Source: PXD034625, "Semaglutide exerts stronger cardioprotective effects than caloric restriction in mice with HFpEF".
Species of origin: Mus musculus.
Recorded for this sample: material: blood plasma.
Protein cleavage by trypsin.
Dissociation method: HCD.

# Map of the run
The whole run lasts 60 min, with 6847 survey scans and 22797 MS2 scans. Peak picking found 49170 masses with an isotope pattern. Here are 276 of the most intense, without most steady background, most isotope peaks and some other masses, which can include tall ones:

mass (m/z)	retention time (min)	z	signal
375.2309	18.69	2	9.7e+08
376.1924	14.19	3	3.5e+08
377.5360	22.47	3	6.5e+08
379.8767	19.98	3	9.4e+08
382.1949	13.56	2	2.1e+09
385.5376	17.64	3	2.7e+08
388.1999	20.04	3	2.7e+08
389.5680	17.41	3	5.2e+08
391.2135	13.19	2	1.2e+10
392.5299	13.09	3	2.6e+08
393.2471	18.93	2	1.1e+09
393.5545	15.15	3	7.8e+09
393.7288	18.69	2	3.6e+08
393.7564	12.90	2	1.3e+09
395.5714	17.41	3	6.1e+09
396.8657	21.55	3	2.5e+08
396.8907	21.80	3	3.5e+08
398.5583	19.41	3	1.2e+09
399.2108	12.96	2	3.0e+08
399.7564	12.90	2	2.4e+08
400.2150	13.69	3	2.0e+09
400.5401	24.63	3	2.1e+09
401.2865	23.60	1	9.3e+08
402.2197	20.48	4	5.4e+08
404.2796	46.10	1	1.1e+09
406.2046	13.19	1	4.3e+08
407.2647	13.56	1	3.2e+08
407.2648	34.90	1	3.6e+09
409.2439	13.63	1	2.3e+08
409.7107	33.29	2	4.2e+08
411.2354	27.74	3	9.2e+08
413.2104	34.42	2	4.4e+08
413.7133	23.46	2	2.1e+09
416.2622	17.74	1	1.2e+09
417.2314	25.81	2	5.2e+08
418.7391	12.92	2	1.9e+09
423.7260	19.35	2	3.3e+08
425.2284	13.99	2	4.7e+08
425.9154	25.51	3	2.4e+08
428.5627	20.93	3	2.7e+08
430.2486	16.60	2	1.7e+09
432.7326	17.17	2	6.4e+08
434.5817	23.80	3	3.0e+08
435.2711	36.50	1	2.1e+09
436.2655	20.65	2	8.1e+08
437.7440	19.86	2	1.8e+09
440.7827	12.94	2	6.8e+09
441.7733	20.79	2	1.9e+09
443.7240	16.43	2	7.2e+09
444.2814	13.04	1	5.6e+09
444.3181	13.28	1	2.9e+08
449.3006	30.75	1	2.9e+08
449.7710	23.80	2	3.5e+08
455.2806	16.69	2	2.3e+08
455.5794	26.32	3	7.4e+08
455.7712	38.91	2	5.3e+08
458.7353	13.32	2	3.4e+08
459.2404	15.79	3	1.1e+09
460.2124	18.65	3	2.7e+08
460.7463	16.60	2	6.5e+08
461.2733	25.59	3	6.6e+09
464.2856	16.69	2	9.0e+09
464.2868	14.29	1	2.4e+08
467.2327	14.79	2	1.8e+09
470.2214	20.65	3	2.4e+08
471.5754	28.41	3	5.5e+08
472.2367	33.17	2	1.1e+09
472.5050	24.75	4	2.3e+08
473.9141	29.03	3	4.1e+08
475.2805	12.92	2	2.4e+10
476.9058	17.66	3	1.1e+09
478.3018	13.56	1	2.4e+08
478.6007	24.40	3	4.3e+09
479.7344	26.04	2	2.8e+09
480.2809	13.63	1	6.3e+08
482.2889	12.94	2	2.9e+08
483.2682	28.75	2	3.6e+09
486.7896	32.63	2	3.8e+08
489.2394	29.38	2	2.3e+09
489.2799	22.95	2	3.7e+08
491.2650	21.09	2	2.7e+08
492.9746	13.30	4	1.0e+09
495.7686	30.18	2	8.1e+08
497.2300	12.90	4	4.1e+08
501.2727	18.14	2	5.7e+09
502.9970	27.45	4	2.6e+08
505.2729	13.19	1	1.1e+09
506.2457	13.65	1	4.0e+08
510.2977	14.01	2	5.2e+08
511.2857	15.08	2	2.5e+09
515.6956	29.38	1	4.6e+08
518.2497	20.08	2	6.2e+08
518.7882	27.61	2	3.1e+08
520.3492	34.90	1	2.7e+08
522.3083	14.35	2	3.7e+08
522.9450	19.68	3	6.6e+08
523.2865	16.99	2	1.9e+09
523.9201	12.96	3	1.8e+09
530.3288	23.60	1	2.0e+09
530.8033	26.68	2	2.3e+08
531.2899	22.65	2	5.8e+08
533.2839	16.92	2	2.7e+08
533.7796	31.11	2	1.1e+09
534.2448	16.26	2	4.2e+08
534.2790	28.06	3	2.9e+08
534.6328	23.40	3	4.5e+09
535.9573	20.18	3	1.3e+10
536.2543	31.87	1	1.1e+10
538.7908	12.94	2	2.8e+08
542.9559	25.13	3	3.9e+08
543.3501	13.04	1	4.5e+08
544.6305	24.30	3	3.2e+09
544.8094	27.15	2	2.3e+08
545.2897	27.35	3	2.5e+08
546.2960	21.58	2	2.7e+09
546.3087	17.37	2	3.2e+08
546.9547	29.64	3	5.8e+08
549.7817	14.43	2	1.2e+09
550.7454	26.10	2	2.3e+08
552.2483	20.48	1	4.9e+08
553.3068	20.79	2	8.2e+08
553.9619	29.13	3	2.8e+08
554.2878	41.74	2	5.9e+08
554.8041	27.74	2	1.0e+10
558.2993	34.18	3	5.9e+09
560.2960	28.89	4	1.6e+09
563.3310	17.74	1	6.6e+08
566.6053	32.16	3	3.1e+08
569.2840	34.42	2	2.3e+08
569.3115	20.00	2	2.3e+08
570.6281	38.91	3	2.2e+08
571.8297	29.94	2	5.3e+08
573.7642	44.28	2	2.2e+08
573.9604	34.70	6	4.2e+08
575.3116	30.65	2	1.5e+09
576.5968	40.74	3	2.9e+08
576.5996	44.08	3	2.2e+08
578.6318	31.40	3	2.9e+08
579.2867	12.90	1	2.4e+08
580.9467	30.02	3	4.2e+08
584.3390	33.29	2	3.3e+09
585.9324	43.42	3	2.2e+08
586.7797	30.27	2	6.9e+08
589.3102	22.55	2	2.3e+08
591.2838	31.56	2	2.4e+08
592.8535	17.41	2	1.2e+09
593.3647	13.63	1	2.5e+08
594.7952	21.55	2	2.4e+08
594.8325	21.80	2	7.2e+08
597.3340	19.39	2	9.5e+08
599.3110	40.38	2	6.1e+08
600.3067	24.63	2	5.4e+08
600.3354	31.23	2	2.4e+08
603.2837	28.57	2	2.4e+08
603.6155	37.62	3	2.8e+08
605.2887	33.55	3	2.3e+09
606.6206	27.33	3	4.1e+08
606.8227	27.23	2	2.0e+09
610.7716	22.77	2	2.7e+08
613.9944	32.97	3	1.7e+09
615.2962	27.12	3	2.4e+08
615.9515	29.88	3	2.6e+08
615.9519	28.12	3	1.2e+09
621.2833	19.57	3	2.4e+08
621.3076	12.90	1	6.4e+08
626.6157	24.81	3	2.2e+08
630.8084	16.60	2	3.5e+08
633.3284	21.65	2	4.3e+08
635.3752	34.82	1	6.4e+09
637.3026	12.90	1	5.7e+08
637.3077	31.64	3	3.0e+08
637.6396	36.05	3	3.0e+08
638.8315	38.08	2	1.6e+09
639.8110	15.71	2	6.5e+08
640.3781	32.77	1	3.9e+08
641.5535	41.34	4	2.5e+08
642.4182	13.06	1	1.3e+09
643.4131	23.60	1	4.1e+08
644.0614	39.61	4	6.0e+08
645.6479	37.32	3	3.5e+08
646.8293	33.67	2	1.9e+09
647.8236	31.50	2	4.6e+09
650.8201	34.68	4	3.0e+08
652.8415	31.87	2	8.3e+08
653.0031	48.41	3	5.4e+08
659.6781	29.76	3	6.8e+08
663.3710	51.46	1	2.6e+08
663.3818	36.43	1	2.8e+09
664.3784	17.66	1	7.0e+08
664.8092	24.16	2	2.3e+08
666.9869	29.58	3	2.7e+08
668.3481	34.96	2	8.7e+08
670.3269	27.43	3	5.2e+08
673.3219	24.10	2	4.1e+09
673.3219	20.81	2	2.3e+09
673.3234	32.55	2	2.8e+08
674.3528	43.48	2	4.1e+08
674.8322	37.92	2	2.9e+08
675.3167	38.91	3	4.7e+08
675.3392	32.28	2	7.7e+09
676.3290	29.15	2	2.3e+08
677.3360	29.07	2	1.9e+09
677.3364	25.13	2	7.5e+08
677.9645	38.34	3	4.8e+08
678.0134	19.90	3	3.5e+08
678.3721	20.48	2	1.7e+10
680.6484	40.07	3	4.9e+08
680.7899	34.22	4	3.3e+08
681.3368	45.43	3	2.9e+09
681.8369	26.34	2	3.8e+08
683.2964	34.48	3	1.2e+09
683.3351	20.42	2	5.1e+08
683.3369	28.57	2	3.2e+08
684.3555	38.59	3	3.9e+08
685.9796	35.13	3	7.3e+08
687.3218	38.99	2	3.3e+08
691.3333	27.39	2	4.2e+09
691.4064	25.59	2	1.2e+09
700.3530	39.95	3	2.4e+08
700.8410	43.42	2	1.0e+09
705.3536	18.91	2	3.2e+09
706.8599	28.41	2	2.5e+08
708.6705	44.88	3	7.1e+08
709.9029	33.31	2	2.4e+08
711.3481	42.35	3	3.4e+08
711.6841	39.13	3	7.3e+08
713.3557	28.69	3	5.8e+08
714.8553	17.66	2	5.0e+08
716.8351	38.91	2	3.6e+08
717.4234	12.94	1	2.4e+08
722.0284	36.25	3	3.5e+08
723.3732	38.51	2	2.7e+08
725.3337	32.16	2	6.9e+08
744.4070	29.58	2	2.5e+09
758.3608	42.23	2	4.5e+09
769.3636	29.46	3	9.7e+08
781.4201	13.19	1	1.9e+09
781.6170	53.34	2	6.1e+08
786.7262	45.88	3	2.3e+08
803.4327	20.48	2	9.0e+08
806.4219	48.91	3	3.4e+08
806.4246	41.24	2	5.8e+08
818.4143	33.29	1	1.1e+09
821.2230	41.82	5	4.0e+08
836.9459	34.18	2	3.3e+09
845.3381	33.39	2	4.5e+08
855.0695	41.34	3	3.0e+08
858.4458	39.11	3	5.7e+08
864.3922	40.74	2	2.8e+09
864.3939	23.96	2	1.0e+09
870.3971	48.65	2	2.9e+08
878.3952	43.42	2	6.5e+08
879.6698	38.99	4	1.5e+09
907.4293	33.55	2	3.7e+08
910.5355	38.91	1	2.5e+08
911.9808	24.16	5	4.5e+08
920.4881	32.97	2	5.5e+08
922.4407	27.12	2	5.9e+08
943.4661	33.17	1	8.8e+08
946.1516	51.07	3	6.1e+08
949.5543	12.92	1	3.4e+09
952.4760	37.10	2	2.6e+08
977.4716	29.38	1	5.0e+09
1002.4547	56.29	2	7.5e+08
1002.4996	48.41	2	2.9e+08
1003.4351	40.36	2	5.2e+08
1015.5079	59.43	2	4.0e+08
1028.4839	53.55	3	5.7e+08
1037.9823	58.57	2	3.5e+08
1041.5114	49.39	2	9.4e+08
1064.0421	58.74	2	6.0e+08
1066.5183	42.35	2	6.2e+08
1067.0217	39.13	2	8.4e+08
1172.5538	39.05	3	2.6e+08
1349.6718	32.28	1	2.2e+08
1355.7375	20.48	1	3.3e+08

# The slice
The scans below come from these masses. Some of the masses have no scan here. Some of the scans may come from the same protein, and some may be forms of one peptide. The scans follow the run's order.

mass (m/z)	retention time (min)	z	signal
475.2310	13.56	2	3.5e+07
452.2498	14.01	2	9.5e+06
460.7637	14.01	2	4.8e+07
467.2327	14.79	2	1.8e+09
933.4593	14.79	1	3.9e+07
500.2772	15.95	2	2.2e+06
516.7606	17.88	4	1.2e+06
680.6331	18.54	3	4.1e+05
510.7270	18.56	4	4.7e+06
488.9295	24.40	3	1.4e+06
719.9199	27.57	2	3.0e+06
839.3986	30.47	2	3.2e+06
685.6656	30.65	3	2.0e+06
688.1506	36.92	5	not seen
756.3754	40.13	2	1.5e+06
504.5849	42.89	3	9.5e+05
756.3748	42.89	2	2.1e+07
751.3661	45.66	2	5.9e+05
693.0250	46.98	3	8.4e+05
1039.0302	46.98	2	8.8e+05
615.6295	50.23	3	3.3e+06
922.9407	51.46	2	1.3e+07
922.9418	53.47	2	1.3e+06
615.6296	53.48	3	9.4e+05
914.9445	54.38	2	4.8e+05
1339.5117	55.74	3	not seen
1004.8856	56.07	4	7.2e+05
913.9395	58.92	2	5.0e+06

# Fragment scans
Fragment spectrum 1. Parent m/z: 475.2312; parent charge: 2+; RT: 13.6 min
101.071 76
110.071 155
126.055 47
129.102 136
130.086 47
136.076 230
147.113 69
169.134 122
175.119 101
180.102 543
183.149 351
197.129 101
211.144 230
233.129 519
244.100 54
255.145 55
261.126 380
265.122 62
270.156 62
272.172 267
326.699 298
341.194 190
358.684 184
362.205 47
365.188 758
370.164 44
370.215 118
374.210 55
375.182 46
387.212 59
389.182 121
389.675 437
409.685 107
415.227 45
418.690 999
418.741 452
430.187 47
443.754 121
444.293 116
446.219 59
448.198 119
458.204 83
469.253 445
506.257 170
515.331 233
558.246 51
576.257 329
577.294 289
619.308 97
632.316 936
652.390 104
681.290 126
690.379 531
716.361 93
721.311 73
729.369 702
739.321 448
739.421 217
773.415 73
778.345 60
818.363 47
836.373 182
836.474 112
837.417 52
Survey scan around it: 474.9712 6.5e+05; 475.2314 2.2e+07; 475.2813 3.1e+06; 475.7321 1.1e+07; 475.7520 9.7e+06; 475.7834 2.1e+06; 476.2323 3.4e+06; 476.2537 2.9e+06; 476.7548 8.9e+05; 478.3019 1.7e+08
Peaks accounted for: 175.119 y1 | 448.198 y3 | 576.257 y4 | 739.321 y5 | 370.164 y5(2+) | 836.373 y6 | 418.690 y6(2+) | 211.144 b2 | 374.210 b3 | 270.156 y2-H2O | 430.187 y3-H2O | 558.246 y4-H2O | 183.149 a2 | 389.182 internal PYQ | 101.071 Q immonium | 136.076 Y immonium
Peptide call: LPYQC[Carbamidomethyl]P[Oxidation]R
Probability: 0.70
Also possible: nothing close

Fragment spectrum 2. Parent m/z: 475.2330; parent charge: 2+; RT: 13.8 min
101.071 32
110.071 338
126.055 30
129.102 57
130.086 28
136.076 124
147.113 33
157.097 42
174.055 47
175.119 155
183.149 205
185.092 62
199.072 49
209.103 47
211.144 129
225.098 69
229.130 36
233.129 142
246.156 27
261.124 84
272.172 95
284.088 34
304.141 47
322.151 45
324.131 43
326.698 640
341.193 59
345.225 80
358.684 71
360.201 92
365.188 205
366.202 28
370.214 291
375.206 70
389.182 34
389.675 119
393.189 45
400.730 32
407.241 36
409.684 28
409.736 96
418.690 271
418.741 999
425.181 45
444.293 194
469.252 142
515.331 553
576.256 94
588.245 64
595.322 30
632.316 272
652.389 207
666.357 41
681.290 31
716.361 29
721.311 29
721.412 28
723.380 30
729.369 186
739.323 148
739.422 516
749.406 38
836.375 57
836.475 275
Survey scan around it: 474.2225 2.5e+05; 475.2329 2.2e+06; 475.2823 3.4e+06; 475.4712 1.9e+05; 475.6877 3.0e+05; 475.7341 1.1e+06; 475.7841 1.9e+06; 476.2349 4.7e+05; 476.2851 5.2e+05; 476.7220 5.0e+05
Peaks accounted for: 175.119 y1 | 576.256 y4 | 739.323 y5 | 836.375 y6 | 418.690 y6(2+) | 211.144 b2 | 183.149 a2 | 101.071 Q immonium | 136.076 Y immonium
Peptide call: LPYQC[Carbamidomethyl]P[Oxidation]R
Probability: 0.25
Also possible: nothing close

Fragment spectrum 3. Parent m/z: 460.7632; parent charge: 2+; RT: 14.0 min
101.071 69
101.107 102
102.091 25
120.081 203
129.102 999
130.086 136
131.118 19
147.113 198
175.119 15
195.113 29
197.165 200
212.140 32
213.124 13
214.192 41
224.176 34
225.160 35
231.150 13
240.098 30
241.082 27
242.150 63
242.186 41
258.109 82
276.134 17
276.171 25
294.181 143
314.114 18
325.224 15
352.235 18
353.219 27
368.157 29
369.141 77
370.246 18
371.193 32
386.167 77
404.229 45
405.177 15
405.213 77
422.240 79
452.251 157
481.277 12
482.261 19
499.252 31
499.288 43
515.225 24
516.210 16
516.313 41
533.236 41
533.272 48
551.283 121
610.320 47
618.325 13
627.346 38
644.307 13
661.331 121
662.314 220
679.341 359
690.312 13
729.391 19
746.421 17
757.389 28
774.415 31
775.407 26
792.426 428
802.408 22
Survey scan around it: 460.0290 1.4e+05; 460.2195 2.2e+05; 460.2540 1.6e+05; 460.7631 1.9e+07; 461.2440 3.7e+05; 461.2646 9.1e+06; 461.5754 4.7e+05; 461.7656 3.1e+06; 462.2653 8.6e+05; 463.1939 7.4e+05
Peaks accounted for: 147.113 y1 | 422.240 y3 | 551.283 y4 | 679.341 y5 | 792.426 y6 | 242.186 b2 | 370.246 b3 | 499.288 b4 | 774.415 b6 | 129.102 y1-H2O | 130.086 y1-NH3 | 404.229 y3-H2O | 405.213 y3-NH3 | 533.272 y4-H2O | 661.331 y5-H2O | 662.314 y5-NH3 | 775.407 y6-NH3 | 224.176 b2-H2O | 225.160 b2-NH3 | 352.235 b3-H2O | 353.219 b3-NH3 | 481.277 b4-H2O | 482.261 b4-NH3 | 757.389 b6-NH3 | 101.107 a1 | 214.192 a2 | 746.421 a6 | 452.251 precursor-NH3(2+) | 240.098 internal QE-H2O | 242.150 internal LQ | 258.109 internal QE | 276.134 internal M[Oxidation]K | 371.193 internal LQE | 405.177 internal EM[Oxidation]K | 533.236 internal QEM[Oxidation]K | 101.071 Q immonium
Peptide call: KLQEM[Oxidation]KK
Probability: 0.90
Also possible: nothing close

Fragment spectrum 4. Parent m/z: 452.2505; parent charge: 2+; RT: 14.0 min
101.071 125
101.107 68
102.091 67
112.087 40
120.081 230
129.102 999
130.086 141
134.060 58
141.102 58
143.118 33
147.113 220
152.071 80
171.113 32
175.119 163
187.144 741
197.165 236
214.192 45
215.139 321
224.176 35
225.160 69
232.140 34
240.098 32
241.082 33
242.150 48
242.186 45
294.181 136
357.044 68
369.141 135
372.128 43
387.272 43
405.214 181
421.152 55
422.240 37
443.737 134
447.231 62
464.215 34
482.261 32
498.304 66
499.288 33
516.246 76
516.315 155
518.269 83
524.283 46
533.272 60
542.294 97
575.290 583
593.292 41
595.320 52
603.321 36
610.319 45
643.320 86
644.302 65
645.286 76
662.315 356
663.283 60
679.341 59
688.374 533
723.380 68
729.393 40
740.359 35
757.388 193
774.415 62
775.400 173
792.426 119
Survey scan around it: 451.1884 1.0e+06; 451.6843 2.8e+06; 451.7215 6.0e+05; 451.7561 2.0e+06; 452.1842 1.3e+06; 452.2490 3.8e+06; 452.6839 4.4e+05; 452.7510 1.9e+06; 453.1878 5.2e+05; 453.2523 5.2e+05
Peaks accounted for: no assignments
Peptide call: no reliable match

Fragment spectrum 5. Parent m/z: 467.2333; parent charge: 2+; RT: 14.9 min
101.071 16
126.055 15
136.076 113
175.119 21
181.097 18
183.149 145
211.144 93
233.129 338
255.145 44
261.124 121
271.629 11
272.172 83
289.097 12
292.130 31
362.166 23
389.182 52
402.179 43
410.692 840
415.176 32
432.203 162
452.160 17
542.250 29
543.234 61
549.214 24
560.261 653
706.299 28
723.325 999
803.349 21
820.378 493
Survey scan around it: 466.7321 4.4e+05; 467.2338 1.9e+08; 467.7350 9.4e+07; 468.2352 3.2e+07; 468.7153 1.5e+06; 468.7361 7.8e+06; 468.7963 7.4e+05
Peaks accounted for: 175.119 y1 | 272.172 y2 | 432.203 y3 | 560.261 y4 | 723.325 y5 | 362.166 y5(2+) | 820.378 y6 | 410.692 y6(2+) | 211.144 b2 | 255.145 y2-NH3 | 415.176 y3-NH3 | 542.250 y4-H2O | 543.234 y4-NH3 | 706.299 y5-NH3 | 803.349 y6-NH3 | 402.179 y6-NH3(2+) | 183.149 a2 | 233.129 internal PY-CO | 261.124 internal PY | 289.097 internal QC[Carbamidomethyl] | 292.130 internal YQ | 389.182 internal PYQ | 452.160 internal YQC[Carbamidomethyl] | 549.214 internal PYQC[Carbamidomethyl] | 101.071 Q immonium | 136.076 Y immonium
Peptide call: LPYQC[Carbamidomethyl]PR
Probability: 0.99
Also possible: nothing close

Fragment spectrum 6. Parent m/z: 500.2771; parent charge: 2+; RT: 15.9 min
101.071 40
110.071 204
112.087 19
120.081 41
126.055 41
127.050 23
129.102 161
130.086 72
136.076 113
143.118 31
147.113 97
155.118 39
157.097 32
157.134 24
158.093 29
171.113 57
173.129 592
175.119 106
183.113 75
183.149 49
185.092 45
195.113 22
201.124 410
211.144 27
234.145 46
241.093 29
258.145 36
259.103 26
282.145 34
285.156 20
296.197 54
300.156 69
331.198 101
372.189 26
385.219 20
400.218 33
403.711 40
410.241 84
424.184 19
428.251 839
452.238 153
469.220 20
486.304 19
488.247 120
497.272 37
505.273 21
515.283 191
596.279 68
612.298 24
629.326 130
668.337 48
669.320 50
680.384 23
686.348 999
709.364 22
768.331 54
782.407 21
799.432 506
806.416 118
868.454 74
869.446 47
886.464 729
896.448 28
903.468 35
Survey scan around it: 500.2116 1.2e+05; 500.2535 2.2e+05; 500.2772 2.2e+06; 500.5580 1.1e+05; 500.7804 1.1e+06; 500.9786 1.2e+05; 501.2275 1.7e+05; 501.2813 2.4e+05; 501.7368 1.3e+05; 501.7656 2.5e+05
Peaks accounted for: 147.113 y1 | 234.145 y2 | 331.198 y3 | 428.251 y4 | 515.283 y5 | 258.145 y5(2+) | 629.326 y6 | 686.348 y7 | 799.432 y8 | 400.218 y8(2+) | 886.464 y9 | 201.124 b2 | 129.102 y1-H2O | 130.086 y1-NH3 | 410.241 y4-H2O | 497.272 y5-H2O | 612.298 y6-NH3 | 668.337 y7-H2O | 669.320 y7-NH3 | 782.407 y8-NH3 | 868.454 y9-H2O | 183.113 b2-H2O | 296.197 b3-H2O | 173.129 a2 | 143.118 internal IG-CO | 157.097 internal SP-CO | 171.113 internal IG | 185.092 internal SP | 195.113 internal PP | 241.093 internal GNS-H2O | 259.103 internal GNS | 282.145 internal SPP | 285.156 internal IGN | 372.189 internal SIGN
Peptide call: ISIGNSPPSK
Probability: 0.99
Also possible: nothing close

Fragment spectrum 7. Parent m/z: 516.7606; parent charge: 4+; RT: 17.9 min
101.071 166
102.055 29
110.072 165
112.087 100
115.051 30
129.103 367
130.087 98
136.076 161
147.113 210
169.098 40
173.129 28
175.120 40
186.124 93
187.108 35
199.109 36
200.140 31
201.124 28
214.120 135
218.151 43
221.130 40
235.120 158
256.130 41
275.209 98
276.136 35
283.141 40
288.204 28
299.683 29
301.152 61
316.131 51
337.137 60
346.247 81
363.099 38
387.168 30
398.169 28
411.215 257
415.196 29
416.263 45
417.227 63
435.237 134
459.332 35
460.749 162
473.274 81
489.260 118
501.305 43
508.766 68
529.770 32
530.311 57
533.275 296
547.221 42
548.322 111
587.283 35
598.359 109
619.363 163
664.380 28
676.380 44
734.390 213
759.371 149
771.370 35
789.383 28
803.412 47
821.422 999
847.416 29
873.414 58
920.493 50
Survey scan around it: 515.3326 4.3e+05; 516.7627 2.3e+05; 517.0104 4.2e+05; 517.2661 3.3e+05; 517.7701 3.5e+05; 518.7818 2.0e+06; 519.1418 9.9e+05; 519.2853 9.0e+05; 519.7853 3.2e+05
Peaks accounted for: no assignments
Peptide call: none found

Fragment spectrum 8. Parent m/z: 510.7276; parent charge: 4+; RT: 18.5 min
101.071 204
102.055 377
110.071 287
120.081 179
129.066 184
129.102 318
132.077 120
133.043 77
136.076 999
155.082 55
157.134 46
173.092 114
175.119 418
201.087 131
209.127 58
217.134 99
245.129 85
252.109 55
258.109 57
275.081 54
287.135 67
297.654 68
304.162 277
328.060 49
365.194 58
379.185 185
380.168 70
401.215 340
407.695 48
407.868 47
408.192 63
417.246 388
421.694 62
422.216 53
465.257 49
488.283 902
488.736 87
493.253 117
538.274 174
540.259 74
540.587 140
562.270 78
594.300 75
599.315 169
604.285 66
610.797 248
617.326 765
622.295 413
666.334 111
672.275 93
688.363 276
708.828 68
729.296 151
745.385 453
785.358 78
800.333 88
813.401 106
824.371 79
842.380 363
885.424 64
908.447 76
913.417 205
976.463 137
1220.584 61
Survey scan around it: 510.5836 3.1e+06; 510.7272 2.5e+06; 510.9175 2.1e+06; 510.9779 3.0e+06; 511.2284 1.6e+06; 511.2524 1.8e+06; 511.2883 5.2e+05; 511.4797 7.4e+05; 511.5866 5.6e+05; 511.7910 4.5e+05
Peaks accounted for: 175.119 y1 | 304.162 y2 | 401.215 y3 | 538.274 y4 | 666.334 y5 | 813.401 y6 | 976.463 y7 | 488.736 y7(2+) | 562.270 y8(2+) | 1220.584 y9 | 610.797 y9(2+) | 275.081 b2 | 287.135 y2-NH3 | 408.192 internal PFY | 101.071 Q immonium | 102.055 E immonium | 110.071 H immonium | 120.081 F immonium | 133.043 C(cam) immonium | 136.076 Y immonium
Peptide call: NC[Carbamidomethyl]EQC[Carbamidomethyl]KPFYFQHPER
Probability: 0.99
Also possible: nothing close
Apparently also in the isolation window: IGGHGAEYGAEALER/3 at m/z 510.58, with 365.194 b4 | 417.246 y3 | 422.216 b5 | 488.283 y4 | 493.253 b6 | 617.326 y5 | 622.295 b7 | 688.363 y6 | 745.385 y7 | 785.358 b8 | 842.380 b9 | 908.447 y8 | 913.417 b10

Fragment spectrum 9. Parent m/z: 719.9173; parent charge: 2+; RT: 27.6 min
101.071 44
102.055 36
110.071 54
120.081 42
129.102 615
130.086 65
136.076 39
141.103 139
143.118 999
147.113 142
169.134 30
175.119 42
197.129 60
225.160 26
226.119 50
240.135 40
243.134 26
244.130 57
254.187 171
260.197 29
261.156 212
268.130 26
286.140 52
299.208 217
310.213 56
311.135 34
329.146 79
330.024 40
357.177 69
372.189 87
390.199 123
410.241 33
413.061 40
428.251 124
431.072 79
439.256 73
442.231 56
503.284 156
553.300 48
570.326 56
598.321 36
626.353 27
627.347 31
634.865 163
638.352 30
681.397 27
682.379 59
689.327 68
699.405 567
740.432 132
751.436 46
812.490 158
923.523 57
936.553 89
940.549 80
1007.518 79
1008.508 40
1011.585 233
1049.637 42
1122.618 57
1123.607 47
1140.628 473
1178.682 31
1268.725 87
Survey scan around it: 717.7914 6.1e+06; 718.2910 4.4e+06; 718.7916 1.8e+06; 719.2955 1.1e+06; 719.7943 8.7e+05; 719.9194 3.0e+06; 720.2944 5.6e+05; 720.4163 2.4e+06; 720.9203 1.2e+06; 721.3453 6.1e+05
Peaks accounted for: no assignments
Peptide call: not identified

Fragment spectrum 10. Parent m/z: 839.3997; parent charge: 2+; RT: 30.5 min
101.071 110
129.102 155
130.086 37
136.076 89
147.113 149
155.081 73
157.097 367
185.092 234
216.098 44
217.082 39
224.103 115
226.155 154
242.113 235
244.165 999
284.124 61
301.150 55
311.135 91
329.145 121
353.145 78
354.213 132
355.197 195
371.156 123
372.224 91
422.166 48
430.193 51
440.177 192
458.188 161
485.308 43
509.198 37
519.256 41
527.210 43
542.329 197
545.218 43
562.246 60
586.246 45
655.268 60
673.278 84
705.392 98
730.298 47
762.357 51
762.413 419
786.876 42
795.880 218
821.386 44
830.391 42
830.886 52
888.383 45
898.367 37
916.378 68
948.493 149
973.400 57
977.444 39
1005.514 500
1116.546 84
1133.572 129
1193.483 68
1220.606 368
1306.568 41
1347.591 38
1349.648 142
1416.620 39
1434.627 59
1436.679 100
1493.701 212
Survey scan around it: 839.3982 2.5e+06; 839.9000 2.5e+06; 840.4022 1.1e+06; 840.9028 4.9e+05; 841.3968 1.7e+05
Peaks accounted for: 147.113 y1 | 244.165 y2 | 372.224 y3 | 485.308 y4 | 542.329 y5 | 705.392 y6 | 762.413 y7 | 948.493 y8 | 1005.514 y9 | 1133.572 y10 | 1220.606 y11 | 1349.648 y12 | 1436.679 y13 | 1493.701 y14 | 795.880 y15(2+) | 185.092 b2 | 242.113 b3 | 329.145 b4 | 458.188 b5 | 545.218 b6 | 673.278 b7 | 730.298 b8 | 916.378 b9 | 973.400 b10 | 1193.483 b12 | 1306.568 b13 | 1434.627 b14 | 129.102 y1-H2O | 130.086 y1-NH3 | 226.155 y2-H2O | 354.213 y3-H2O | 355.197 y3-NH3 | 1116.546 y10-NH3 | 786.876 y15-H2O(2+) | 224.103 b3-H2O | 311.135 b4-H2O | 440.177 b5-H2O | 527.210 b6-H2O | 655.268 b7-H2O | 898.367 b9-H2O | 1416.620 b14-H2O | 157.097 a2 | 301.150 a4 | 430.193 a5 | 888.383 a9 | 830.391 precursor-H2O(2+) | 830.886 precursor-NH3(2+) | 155.081 internal PG | 216.098 internal SQ | 217.082 internal SE | 371.156 internal PGSE | 586.246 internal PGSESQ | 101.071 Q immonium | 136.076 Y immonium
Peptide call: SPGSESQGWGYGLQPK
Probability: 0.99
Also possible: nothing close

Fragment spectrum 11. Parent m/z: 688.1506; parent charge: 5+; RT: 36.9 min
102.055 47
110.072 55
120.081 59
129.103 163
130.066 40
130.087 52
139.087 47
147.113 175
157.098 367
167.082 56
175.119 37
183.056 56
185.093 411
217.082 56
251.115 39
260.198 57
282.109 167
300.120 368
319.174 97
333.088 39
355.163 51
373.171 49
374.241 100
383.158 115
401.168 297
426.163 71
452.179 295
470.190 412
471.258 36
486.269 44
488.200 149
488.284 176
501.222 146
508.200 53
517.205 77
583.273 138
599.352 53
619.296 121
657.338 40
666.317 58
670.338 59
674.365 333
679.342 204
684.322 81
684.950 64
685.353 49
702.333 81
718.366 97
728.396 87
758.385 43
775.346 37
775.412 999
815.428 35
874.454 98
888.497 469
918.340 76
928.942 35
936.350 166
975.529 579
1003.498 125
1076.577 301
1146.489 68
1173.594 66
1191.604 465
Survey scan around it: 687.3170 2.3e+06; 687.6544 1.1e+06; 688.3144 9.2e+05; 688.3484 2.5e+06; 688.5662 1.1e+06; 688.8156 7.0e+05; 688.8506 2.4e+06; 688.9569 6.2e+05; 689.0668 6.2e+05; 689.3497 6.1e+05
Peaks accounted for: no assignments
Peptide call: not identified

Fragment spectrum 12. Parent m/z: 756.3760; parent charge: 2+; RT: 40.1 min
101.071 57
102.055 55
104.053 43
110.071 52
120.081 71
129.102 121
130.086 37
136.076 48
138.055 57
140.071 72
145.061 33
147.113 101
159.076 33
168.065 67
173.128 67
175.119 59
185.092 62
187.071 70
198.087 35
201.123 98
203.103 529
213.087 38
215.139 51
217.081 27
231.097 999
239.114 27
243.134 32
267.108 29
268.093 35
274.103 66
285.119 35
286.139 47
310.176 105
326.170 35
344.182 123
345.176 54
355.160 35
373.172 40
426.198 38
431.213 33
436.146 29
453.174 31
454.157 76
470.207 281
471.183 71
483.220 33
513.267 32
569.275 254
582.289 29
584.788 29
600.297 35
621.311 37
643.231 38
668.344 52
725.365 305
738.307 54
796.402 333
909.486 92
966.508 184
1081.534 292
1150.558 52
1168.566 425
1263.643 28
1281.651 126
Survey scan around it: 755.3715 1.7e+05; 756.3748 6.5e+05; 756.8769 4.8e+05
Peaks accounted for: 147.113 y1 | 310.176 y2 | 470.207 y3 | 569.275 y4 | 668.344 y5 | 725.365 y6 | 796.402 y7 | 909.486 y8 | 966.508 y9 | 1081.534 y10 | 1168.566 y11 | 584.788 y11(2+) | 1281.651 y12 | 231.097 b2 | 344.182 b3 | 431.213 b4 | 129.102 y1-H2O | 130.086 y1-NH3 | 1150.558 y11-H2O | 1263.643 y12-H2O | 213.087 b2-H2O | 326.170 b3-H2O | 203.103 a2 | 173.128 internal LS-CO | 201.123 internal LS | 215.139 internal EL-CO | 243.134 internal EL | 286.139 internal N[Deamidated]GL | 373.172 internal LSN[Deamidated]G | 102.055 E immonium | 136.076 Y immonium
Peptide call: TELSN[Deamidated]GLAGVVC[Carbamidomethyl]YK
Probability: 0.99
Also possible: nothing close

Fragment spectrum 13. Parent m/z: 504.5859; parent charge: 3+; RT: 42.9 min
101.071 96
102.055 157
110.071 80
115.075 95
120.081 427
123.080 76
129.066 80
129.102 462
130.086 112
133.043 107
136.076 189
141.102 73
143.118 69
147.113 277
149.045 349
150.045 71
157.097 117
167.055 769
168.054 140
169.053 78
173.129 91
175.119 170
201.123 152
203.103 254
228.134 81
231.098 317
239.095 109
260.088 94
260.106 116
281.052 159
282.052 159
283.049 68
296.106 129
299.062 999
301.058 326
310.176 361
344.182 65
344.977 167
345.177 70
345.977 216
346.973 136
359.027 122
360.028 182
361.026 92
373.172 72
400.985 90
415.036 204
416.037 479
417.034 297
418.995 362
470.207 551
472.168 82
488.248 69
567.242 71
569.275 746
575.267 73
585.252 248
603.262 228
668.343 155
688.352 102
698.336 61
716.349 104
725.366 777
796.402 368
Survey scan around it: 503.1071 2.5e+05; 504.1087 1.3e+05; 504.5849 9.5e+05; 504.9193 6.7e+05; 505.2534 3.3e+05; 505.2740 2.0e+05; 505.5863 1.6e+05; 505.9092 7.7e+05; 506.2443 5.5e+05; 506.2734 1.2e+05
Same neutral mass as scan 12, at another charge, but 3 min later. Shared peaks include that scan's b3, y1, y2, y3, y4, y5, y6 and y7.
Peaks accounted for: 147.113 y1 | 310.176 y2 | 470.207 y3 | 569.275 y4 | 668.343 y5 | 725.366 y6 | 796.402 y7 | 231.098 b2 | 344.182 b3 | 603.262 b6 | 716.349 b7 | 129.102 y1-H2O | 130.086 y1-NH3 | 585.252 b6-H2O | 698.336 b7-H2O | 203.103 a2 | 575.267 a6 | 688.352 a7 | 228.134 internal AGV | 260.088 internal SN[Deamidated]G | 373.172 internal LSN[Deamidated]G | 102.055 E immonium | 133.043 C(cam) immonium | 136.076 Y immonium
Peptide call: TELSN[Deamidated]GLAGVVC[Carbamidomethyl]YK
Probability: 0.95
Also possible: nothing close

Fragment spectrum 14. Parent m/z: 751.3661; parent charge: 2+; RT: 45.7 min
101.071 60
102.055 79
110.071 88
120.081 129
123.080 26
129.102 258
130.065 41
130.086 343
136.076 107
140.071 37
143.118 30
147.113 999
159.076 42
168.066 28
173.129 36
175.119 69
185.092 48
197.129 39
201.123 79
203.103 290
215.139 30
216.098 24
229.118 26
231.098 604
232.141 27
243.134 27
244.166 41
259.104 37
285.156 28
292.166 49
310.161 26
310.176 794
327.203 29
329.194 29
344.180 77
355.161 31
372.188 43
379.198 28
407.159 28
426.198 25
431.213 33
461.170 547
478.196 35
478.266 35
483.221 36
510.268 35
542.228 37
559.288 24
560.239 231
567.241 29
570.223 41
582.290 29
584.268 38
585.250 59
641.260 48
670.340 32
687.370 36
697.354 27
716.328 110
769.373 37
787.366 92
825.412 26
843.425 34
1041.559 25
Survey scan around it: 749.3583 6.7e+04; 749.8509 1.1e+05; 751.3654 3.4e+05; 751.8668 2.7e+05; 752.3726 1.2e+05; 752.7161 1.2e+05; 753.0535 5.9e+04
Compared with scan 13, the neutral mass is about 10.02 Da lighter. Shared peaks include that scan's b2, b3, y1 and y2.
Peaks accounted for: 147.113 y1 | 310.176 y2 | 461.170 y3 | 560.239 y4 | 716.328 y6 | 787.366 y7 | 231.098 b2 | 344.180 b3 | 431.213 b4 | 843.425 b9 | 1041.559 b11 | 129.102 y1-H2O | 130.086 y1-NH3 | 292.166 y2-H2O | 542.228 y4-H2O | 584.268 b6-H2O | 585.250 b6-NH3 | 697.354 b7-H2O | 769.373 b8-NH3 | 825.412 b9-H2O | 203.103 a2 | 173.129 internal LS-CO | 201.123 internal LS | 215.139 internal EL-CO | 243.134 internal EL | 259.104 internal SNG | 285.156 internal NGL | 327.203 internal AGVV | 372.188 internal LSNG | 407.159 internal GVVC[Trioxidation] | 102.055 E immonium | 136.076 Y immonium
Peptide call: TELSNGLAGVVC[Trioxidation]YK
Probability: 0.85
Also possible: nothing close

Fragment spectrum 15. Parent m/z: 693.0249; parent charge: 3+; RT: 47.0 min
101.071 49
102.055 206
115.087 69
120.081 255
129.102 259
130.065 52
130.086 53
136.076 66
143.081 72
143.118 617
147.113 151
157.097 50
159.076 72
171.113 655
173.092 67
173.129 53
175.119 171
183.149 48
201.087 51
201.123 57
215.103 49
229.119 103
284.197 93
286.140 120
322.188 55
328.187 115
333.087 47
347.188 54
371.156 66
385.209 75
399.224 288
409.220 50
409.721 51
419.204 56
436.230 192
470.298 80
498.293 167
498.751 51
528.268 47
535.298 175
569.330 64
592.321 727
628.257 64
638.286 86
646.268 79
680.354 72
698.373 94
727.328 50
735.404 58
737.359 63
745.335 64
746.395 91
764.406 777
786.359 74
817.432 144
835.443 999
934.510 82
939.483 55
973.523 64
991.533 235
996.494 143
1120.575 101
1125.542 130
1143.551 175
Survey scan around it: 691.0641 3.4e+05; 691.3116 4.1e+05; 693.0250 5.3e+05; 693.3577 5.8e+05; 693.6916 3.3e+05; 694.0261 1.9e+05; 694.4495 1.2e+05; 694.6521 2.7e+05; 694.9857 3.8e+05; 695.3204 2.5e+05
Peaks accounted for: 175.119 y1 | 322.188 y2 | 436.230 y3 | 535.298 y4 | 592.321 y5 | 347.188 y6(2+) | 764.406 y7 | 835.443 y8 | 934.510 y9 | 991.533 y10 | 1120.575 y11 | 171.113 b2 | 284.197 b3 | 399.224 b4 | 498.293 b5 | 569.330 b6 | 698.373 b7 | 1143.551 b12 | 419.204 y3-NH3 | 746.395 y7-H2O | 817.432 y8-H2O | 409.220 y8-H2O(2+) | 973.523 y10-H2O | 939.483 b10-H2O | 1125.542 b12-H2O | 143.118 a2 | 470.298 a5 | 115.087 internal AA-CO | 129.102 internal GV-CO | 143.081 internal AA | 157.097 internal GV | 159.076 internal TG | 173.092 internal AT | 201.087 internal AE | 201.123 internal LD-CO | 215.103 internal DV | 229.119 internal LD | 286.140 internal DVA | 328.187 internal VLD | 102.055 E immonium | 120.081 F immonium | 409.721 y8-H2O(2+)+i
Peptide call: AVLDVAETGTEGVAATGVNFR
Probability: 0.99
Also possible: nothing close

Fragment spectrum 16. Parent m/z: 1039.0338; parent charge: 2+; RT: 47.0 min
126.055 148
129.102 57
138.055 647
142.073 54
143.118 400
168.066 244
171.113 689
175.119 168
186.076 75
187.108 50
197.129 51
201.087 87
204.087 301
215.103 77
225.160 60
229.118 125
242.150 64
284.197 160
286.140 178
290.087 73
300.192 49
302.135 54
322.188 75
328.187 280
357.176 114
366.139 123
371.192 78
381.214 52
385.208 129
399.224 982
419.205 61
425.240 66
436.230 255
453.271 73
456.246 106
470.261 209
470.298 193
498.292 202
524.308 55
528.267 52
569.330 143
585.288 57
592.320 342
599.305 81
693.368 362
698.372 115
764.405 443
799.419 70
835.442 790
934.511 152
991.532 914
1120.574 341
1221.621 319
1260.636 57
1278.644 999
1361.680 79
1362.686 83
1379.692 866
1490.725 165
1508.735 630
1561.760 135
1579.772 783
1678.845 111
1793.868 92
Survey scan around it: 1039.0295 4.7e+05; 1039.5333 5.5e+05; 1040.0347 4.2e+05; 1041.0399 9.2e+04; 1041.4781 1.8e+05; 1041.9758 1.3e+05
The same neutral mass as scan 15, in a different charge state and at about the same time. The peaks in common include scan 15's y2, y3, y5, y7, y8, y9, y10 and y11.
Peaks accounted for: 175.119 y1 | 322.188 y2 | 436.230 y3 | 592.320 y5 | 693.368 y6 | 764.405 y7 | 835.442 y8 | 934.511 y9 | 991.532 y10 | 1120.574 y11 | 1221.621 y12 | 1278.644 y13 | 1379.692 y14 | 1508.735 y15 | 1579.772 y16 | 1678.845 y17 | 1793.868 y18 | 171.113 b2 | 284.197 b3 | 399.224 b4 | 498.292 b5 | 569.330 b6 | 698.372 b7 | 799.419 b8 | 419.205 y3-NH3 | 1260.636 y13-H2O | 1361.680 y14-H2O | 1490.725 y15-H2O | 1561.760 y16-H2O | 381.214 b4-H2O | 143.118 a2 | 470.298 a5 | 187.108 internal DV-CO | 201.087 internal AE | 215.103 internal DV | 229.118 internal LD | 242.150 internal VAA | 286.140 internal DVA | 302.135 internal AET | 328.187 internal VLD | 357.176 internal EGVA | 1362.686 y14-H2O+i
Peptide call: AVLDVAETGTEGVAATGVNFR
Probability: 0.99
Also possible: nothing close

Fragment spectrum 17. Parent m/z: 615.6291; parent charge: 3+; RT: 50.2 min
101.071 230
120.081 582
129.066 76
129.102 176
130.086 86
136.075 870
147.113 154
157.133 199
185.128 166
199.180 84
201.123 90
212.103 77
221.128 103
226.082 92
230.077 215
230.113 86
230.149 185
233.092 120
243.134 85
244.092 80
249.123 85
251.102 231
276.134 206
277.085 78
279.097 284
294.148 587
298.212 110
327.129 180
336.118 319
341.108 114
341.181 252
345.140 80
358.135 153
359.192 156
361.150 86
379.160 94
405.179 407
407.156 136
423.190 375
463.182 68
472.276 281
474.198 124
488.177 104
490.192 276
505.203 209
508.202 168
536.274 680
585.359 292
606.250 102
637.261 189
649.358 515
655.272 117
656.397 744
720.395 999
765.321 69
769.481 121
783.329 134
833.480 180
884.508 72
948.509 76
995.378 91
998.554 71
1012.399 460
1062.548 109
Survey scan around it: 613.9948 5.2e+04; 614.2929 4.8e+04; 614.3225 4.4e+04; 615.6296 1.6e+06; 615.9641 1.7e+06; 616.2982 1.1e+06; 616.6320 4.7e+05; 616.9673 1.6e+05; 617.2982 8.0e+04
Peaks accounted for: 147.113 y1 | 294.148 y2 | 423.190 y3 | 536.274 y4 | 649.358 y5 | 720.395 y6 | 833.480 y7 | 948.509 y8 | 1062.548 y9 | 279.097 b2 | 336.118 b3 | 407.156 b4 | 508.202 b5 | 655.272 b6 | 783.329 b7 | 1012.399 b9 | 129.102 y1-H2O | 130.086 y1-NH3 | 230.149 y2-CH4SO | 359.192 y3-CH4SO | 405.179 y3-H2O | 472.276 y4-CH4SO | 585.359 y5-CH4SO | 656.397 y6-CH4SO | 769.481 y7-CH4SO | 884.508 y8-CH4SO | 998.554 y9-CH4SO | 490.192 b5-H2O | 637.261 b6-H2O | 765.321 b7-H2O | 995.378 b9-NH3 | 251.102 a2 | 379.160 a4 | 129.066 internal GA | 157.133 internal IA-CO | 185.128 internal IA | 212.103 internal GAT-H2O | 221.128 internal TF-CO | 230.077 internal ND | 230.113 internal GAT | 243.134 internal IE | 244.092 internal N[Deamidated]GA | 249.123 internal TF | 276.134 internal FQ | 277.085 internal EM[Oxidation] | 298.212 internal IAL | 345.140 internal N[Deamidated]GAT | 358.135 internal QND | 505.203 internal FQND | 101.071 Q immonium | 120.081 F immonium | 136.075 Y immonium
Peptide call: YN[Deamidated]GATFQNDIALIEM[Oxidation]K
Probability: 0.98
Also possible: nothing close

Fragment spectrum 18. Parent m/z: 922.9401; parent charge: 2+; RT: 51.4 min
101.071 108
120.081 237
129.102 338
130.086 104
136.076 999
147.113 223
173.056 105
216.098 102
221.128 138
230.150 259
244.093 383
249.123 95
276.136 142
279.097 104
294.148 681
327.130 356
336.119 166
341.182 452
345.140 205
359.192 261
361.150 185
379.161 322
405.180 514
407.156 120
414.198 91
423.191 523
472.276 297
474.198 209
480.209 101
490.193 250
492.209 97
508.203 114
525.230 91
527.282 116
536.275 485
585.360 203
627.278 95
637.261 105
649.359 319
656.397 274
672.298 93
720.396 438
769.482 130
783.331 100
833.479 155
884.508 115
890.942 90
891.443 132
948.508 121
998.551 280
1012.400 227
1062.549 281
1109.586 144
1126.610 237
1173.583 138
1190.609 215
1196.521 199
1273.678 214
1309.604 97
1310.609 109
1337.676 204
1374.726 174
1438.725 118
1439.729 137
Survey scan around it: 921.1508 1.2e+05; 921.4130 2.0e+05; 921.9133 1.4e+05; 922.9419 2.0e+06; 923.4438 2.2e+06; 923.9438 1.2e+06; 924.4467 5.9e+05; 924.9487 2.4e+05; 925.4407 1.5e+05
The same neutral mass as scan 17, at another charge. Shared peaks include that scan's y2, y3, y4, y5, y6, y7, y8 and y9.
Peaks accounted for: 147.113 y1 | 294.148 y2 | 423.191 y3 | 536.275 y4 | 649.359 y5 | 720.396 y6 | 833.479 y7 | 948.508 y8 | 1062.549 y9 | 1190.609 y10 | 1337.676 y11 | 1438.725 y12 | 279.097 b2 | 336.119 b3 | 407.156 b4 | 508.203 b5 | 783.331 b7 | 1012.400 b9 | 1196.521 b11 | 1309.604 b12 | 129.102 y1-H2O | 130.086 y1-NH3 | 230.150 y2-CH4SO | 276.136 y2-H2O | 359.192 y3-CH4SO | 405.180 y3-H2O | 472.276 y4-CH4SO | 585.360 y5-CH4SO | 656.397 y6-CH4SO | 769.482 y7-CH4SO | 884.508 y8-CH4SO | 998.551 y9-CH4SO | 1126.610 y10-CH4SO | 1173.583 y10-NH3 | 1273.678 y11-CH4SO | 1374.726 y12-CH4SO | 490.193 b5-H2O | 637.261 b6-H2O | 379.161 a4 | 480.209 a5 | 890.942 precursor-CH4SO(2+) | 173.056 internal N[Deamidated]G | 221.128 internal TF-CO | 244.093 internal N[Deamidated]GA | 249.123 internal TF | 345.140 internal N[Deamidated]GAT | 414.198 internal NDIA | 101.071 Q immonium | 120.081 F immonium | 136.076 Y immonium | 891.443 precursor-CH4SO(2+)+i | 1310.609 b12+i | 1439.729 y12+i
Peptide call: YN[Deamidated]GATFQNDIALIEM[Oxidation]K
Probability: 0.98
Also possible: nothing close

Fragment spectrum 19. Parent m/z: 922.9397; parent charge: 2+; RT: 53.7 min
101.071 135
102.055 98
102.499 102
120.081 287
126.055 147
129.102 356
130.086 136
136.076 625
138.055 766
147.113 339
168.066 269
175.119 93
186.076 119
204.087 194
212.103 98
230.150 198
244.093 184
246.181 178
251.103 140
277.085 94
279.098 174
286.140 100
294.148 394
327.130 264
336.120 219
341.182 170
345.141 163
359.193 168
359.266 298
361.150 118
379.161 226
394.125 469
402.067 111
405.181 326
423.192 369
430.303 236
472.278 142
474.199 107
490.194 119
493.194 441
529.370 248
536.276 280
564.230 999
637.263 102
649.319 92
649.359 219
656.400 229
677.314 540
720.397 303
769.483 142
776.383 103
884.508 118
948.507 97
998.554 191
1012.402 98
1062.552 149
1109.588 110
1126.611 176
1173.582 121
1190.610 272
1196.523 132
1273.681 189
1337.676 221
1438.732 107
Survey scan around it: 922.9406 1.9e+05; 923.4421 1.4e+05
Same neutral mass as scan 17, in a different charge state, but 4 min later. The peaks in common include that scan's y1, y2, y3, y4, y5, y6, y8 and y9.
Peaks accounted for: 147.113 y1 | 294.148 y2 | 423.192 y3 | 536.276 y4 | 649.359 y5 | 720.397 y6 | 948.507 y8 | 1062.552 y9 | 1190.610 y10 | 1337.676 y11 | 1438.732 y12 | 279.098 b2 | 336.120 b3 | 1012.402 b9 | 1196.523 b11 | 129.102 y1-H2O | 130.086 y1-NH3 | 230.150 y2-CH4SO | 359.193 y3-CH4SO | 405.181 y3-H2O | 472.278 y4-CH4SO | 656.400 y6-CH4SO | 769.483 y7-CH4SO | 884.508 y8-CH4SO | 998.554 y9-CH4SO | 1126.611 y10-CH4SO | 1173.582 y10-NH3 | 1273.681 y11-CH4SO | 490.194 b5-H2O | 637.263 b6-H2O | 251.103 a2 | 244.093 internal N[Deamidated]GA | 345.141 internal N[Deamidated]GAT | 101.071 Q immonium | 102.055 E immonium | 120.081 F immonium | 136.076 Y immonium
Peptide call: YN[Deamidated]GATFQNDIALIEM[Oxidation]K
Probability: 0.98
Also possible: nothing close

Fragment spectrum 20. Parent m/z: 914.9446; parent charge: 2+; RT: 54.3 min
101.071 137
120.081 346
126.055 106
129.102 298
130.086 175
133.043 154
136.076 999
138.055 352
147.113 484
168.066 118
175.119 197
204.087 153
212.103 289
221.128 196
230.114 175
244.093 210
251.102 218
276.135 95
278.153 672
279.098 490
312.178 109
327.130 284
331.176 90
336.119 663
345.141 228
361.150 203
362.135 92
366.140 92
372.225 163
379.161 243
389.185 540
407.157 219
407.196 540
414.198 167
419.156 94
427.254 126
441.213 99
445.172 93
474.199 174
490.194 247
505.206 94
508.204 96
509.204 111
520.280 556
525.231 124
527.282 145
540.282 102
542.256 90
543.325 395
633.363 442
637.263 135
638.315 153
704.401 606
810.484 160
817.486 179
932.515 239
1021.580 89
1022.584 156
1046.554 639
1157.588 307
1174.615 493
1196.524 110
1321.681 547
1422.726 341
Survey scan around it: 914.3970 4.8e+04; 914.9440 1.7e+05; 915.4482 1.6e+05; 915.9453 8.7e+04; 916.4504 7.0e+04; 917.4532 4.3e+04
Relative to scan 19, the neutral mass is about 15.99 Da lighter. The peaks in common include that scan's b2, b3, b11 and y1. Moved by the same mass: that scan's y2 to 278.153, y3 to 407.196, y4 to 520.280, y5 to 633.363, y6 to 704.401.
Peaks accounted for: 147.113 y1 | 278.153 y2 | 407.196 y3 | 520.280 y4 | 633.363 y5 | 704.401 y6 | 817.486 y7 | 932.515 y8 | 1046.554 y9 | 1174.615 y10 | 1321.681 y11 | 1422.726 y12 | 279.098 b2 | 336.119 b3 | 407.157 b4 | 508.204 b5 | 1196.524 b11 | 129.102 y1-H2O | 130.086 y1-NH3 | 389.185 y3-H2O | 1157.588 y10-NH3 | 490.194 b5-H2O | 637.263 b6-H2O | 251.102 a2 | 379.161 a4 | 212.103 internal GAT-H2O | 230.114 internal GAT | 244.093 internal N[Deamidated]GA | 276.135 internal FQ | 345.141 internal N[Deamidated]GAT | 414.198 internal NDIA | 427.254 internal ALIE | 505.206 internal FQND | 101.071 Q immonium | 120.081 F immonium | 136.076 Y immonium
Peptide call: YN[Deamidated]GATFQNDIALIEMK
Probability: 0.98
Also possible: nothing close

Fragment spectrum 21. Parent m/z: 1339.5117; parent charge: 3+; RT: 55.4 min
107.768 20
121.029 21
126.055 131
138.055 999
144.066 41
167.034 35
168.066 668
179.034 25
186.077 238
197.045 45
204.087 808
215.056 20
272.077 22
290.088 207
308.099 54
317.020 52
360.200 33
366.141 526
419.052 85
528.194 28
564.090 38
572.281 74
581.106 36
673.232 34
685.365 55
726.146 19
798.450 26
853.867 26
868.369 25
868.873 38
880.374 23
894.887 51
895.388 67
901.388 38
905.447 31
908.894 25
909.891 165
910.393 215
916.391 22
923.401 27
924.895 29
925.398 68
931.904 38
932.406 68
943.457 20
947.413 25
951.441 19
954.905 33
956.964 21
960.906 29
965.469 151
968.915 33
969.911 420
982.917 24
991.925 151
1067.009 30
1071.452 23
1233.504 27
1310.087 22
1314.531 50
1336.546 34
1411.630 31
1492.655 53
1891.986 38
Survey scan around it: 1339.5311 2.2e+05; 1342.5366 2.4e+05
Peaks accounted for: no assignments
Peptide call: none found

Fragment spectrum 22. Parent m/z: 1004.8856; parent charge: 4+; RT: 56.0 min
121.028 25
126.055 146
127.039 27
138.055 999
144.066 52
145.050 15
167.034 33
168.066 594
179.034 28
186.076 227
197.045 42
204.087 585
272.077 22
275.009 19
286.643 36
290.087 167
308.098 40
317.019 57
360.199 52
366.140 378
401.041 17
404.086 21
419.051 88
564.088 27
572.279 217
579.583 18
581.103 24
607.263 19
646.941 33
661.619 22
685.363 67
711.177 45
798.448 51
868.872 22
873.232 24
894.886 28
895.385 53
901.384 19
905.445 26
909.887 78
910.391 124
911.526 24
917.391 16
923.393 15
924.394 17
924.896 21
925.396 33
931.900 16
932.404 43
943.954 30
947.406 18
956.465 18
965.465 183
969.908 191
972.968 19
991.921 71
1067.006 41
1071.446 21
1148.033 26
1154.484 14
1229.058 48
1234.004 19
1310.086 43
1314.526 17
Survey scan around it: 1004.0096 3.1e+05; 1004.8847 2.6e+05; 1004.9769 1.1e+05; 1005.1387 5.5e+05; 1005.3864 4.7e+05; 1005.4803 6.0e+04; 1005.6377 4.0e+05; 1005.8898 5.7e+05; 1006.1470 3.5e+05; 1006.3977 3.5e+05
Peaks accounted for: no assignments
Peptide call: unassigned

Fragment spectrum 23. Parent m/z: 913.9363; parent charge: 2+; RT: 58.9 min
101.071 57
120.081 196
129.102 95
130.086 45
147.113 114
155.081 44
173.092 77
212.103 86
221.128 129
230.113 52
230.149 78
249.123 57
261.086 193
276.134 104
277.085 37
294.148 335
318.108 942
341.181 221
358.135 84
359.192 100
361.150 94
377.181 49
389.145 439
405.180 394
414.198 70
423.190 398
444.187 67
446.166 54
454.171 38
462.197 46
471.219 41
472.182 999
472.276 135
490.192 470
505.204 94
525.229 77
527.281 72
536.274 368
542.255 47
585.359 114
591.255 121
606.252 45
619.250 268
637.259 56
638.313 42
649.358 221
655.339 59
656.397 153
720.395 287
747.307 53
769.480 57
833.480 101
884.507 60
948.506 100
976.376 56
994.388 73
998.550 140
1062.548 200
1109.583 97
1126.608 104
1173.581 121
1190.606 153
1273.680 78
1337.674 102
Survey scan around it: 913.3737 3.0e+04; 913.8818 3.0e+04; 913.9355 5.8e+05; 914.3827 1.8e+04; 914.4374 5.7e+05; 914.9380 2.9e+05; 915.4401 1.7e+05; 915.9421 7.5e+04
Compared with scan 19, the neutral mass is about 18.01 Da lighter. Shared peaks include scan 19's y3, y4, y5, y6, y8, y9, y10 and y11. Shifted by that mass: that scan's b2 to 261.086, b3 to 318.108, b9 to 994.388.
Peaks accounted for: 147.113 y1 | 294.148 y2 | 423.190 y3 | 536.274 y4 | 649.358 y5 | 720.395 y6 | 833.480 y7 | 948.506 y8 | 1062.548 y9 | 1190.606 y10 | 1337.674 y11 | 261.086 b2 | 318.108 b3 | 389.145 b4 | 490.192 b5 | 637.259 b6 | 994.388 b9 | 129.102 y1-H2O | 130.086 y1-NH3 | 230.149 y2-CH4SO | 359.192 y3-CH4SO | 405.180 y3-H2O | 472.276 y4-CH4SO | 585.359 y5-CH4SO | 656.397 y6-CH4SO | 769.480 y7-CH4SO | 884.507 y8-CH4SO | 998.550 y9-CH4SO | 1126.608 y10-CH4SO | 1173.581 y10-NH3 | 1273.680 y11-CH4SO | 472.182 b5-H2O | 619.250 b6-H2O | 747.307 b7-H2O | 976.376 b9-H2O | 361.150 a4 | 462.197 a5 | 155.081 internal AT-H2O | 173.092 internal AT | 212.103 internal GAT-H2O | 221.128 internal TF-CO | 230.113 internal GAT | 249.123 internal TF | 276.134 internal FQ | 277.085 internal EM[Oxidation] | 358.135 internal QND | 377.181 internal TFQ | 414.198 internal NDIA | 471.219 internal QNDI | 505.204 internal FQND | 101.071 Q immonium | 120.081 F immonium
Peptide call: YN[Ammonia-loss]GATFQNDIALIEM[Oxidation]K
Probability: 0.70
Also possible: nothing close

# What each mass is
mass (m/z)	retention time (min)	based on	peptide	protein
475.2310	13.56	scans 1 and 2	LPYQC[Carbamidomethyl]P[Oxidation]R (uncertain)	Cfi, if the peptide is right
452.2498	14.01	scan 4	not assigned	-
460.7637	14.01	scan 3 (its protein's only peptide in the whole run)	KLQEM[Oxidation]KK	Igfn1 (rests on one peptide)
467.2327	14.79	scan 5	LPYQC[Carbamidomethyl]PR	Cfi
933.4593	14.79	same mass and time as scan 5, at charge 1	LPYQC[Carbamidomethyl]PR	Cfi
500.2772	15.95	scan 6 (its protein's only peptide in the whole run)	ISIGNSPPSK	Fap (rests on one peptide)
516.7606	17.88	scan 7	not assigned	-
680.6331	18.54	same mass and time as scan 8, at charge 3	NC[Carbamidomethyl]EQC[Carbamidomethyl]KPFYFQHPER	Lamb1
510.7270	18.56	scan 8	NC[Carbamidomethyl]EQC[Carbamidomethyl]KPFYFQHPER	Lamb1
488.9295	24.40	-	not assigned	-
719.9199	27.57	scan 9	not assigned	-
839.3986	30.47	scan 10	SPGSESQGWGYGLQPK	D17H6S56E-5
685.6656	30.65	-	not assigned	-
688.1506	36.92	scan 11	not assigned	-
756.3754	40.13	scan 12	TELSN[Deamidated]GLAGVVC[Carbamidomethyl]YK	Cfi
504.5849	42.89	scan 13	TELSN[Deamidated]GLAGVVC[Carbamidomethyl]YK	Cfi
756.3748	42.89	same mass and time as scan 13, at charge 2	TELSN[Deamidated]GLAGVVC[Carbamidomethyl]YK	Cfi
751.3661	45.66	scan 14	TELSNGLAGVVC[Trioxidation]YK	Cfi
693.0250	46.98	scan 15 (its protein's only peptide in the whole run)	AVLDVAETGTEGVAATGVNFR	Serpina3c (rests on one peptide)
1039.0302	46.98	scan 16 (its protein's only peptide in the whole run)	AVLDVAETGTEGVAATGVNFR	Serpina3c (rests on one peptide)
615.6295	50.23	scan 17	YN[Deamidated]GATFQNDIALIEM[Oxidation]K	Cfi
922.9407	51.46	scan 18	YN[Deamidated]GATFQNDIALIEM[Oxidation]K	Cfi
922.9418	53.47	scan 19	YN[Deamidated]GATFQNDIALIEM[Oxidation]K	Cfi
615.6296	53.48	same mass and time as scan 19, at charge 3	YN[Deamidated]GATFQNDIALIEM[Oxidation]K	Cfi
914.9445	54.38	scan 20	YN[Deamidated]GATFQNDIALIEMK	Cfi
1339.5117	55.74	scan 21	not assigned	-
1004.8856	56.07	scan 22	not assigned	-
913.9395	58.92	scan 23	YN[Ammonia-loss]GATFQNDIALIEM[Oxidation]K (uncertain)	Cfi, if the peptide is right

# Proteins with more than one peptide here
- Scans 5, 12, 13, 14, 17, 18, 19 and 20: 3 peptides of Complement factor I (Cfi, Q61129). These scans cover residues 66-72, 208-221 and 441-456 of its 603 residues. Scans 1, 2 and 23 may belong here too.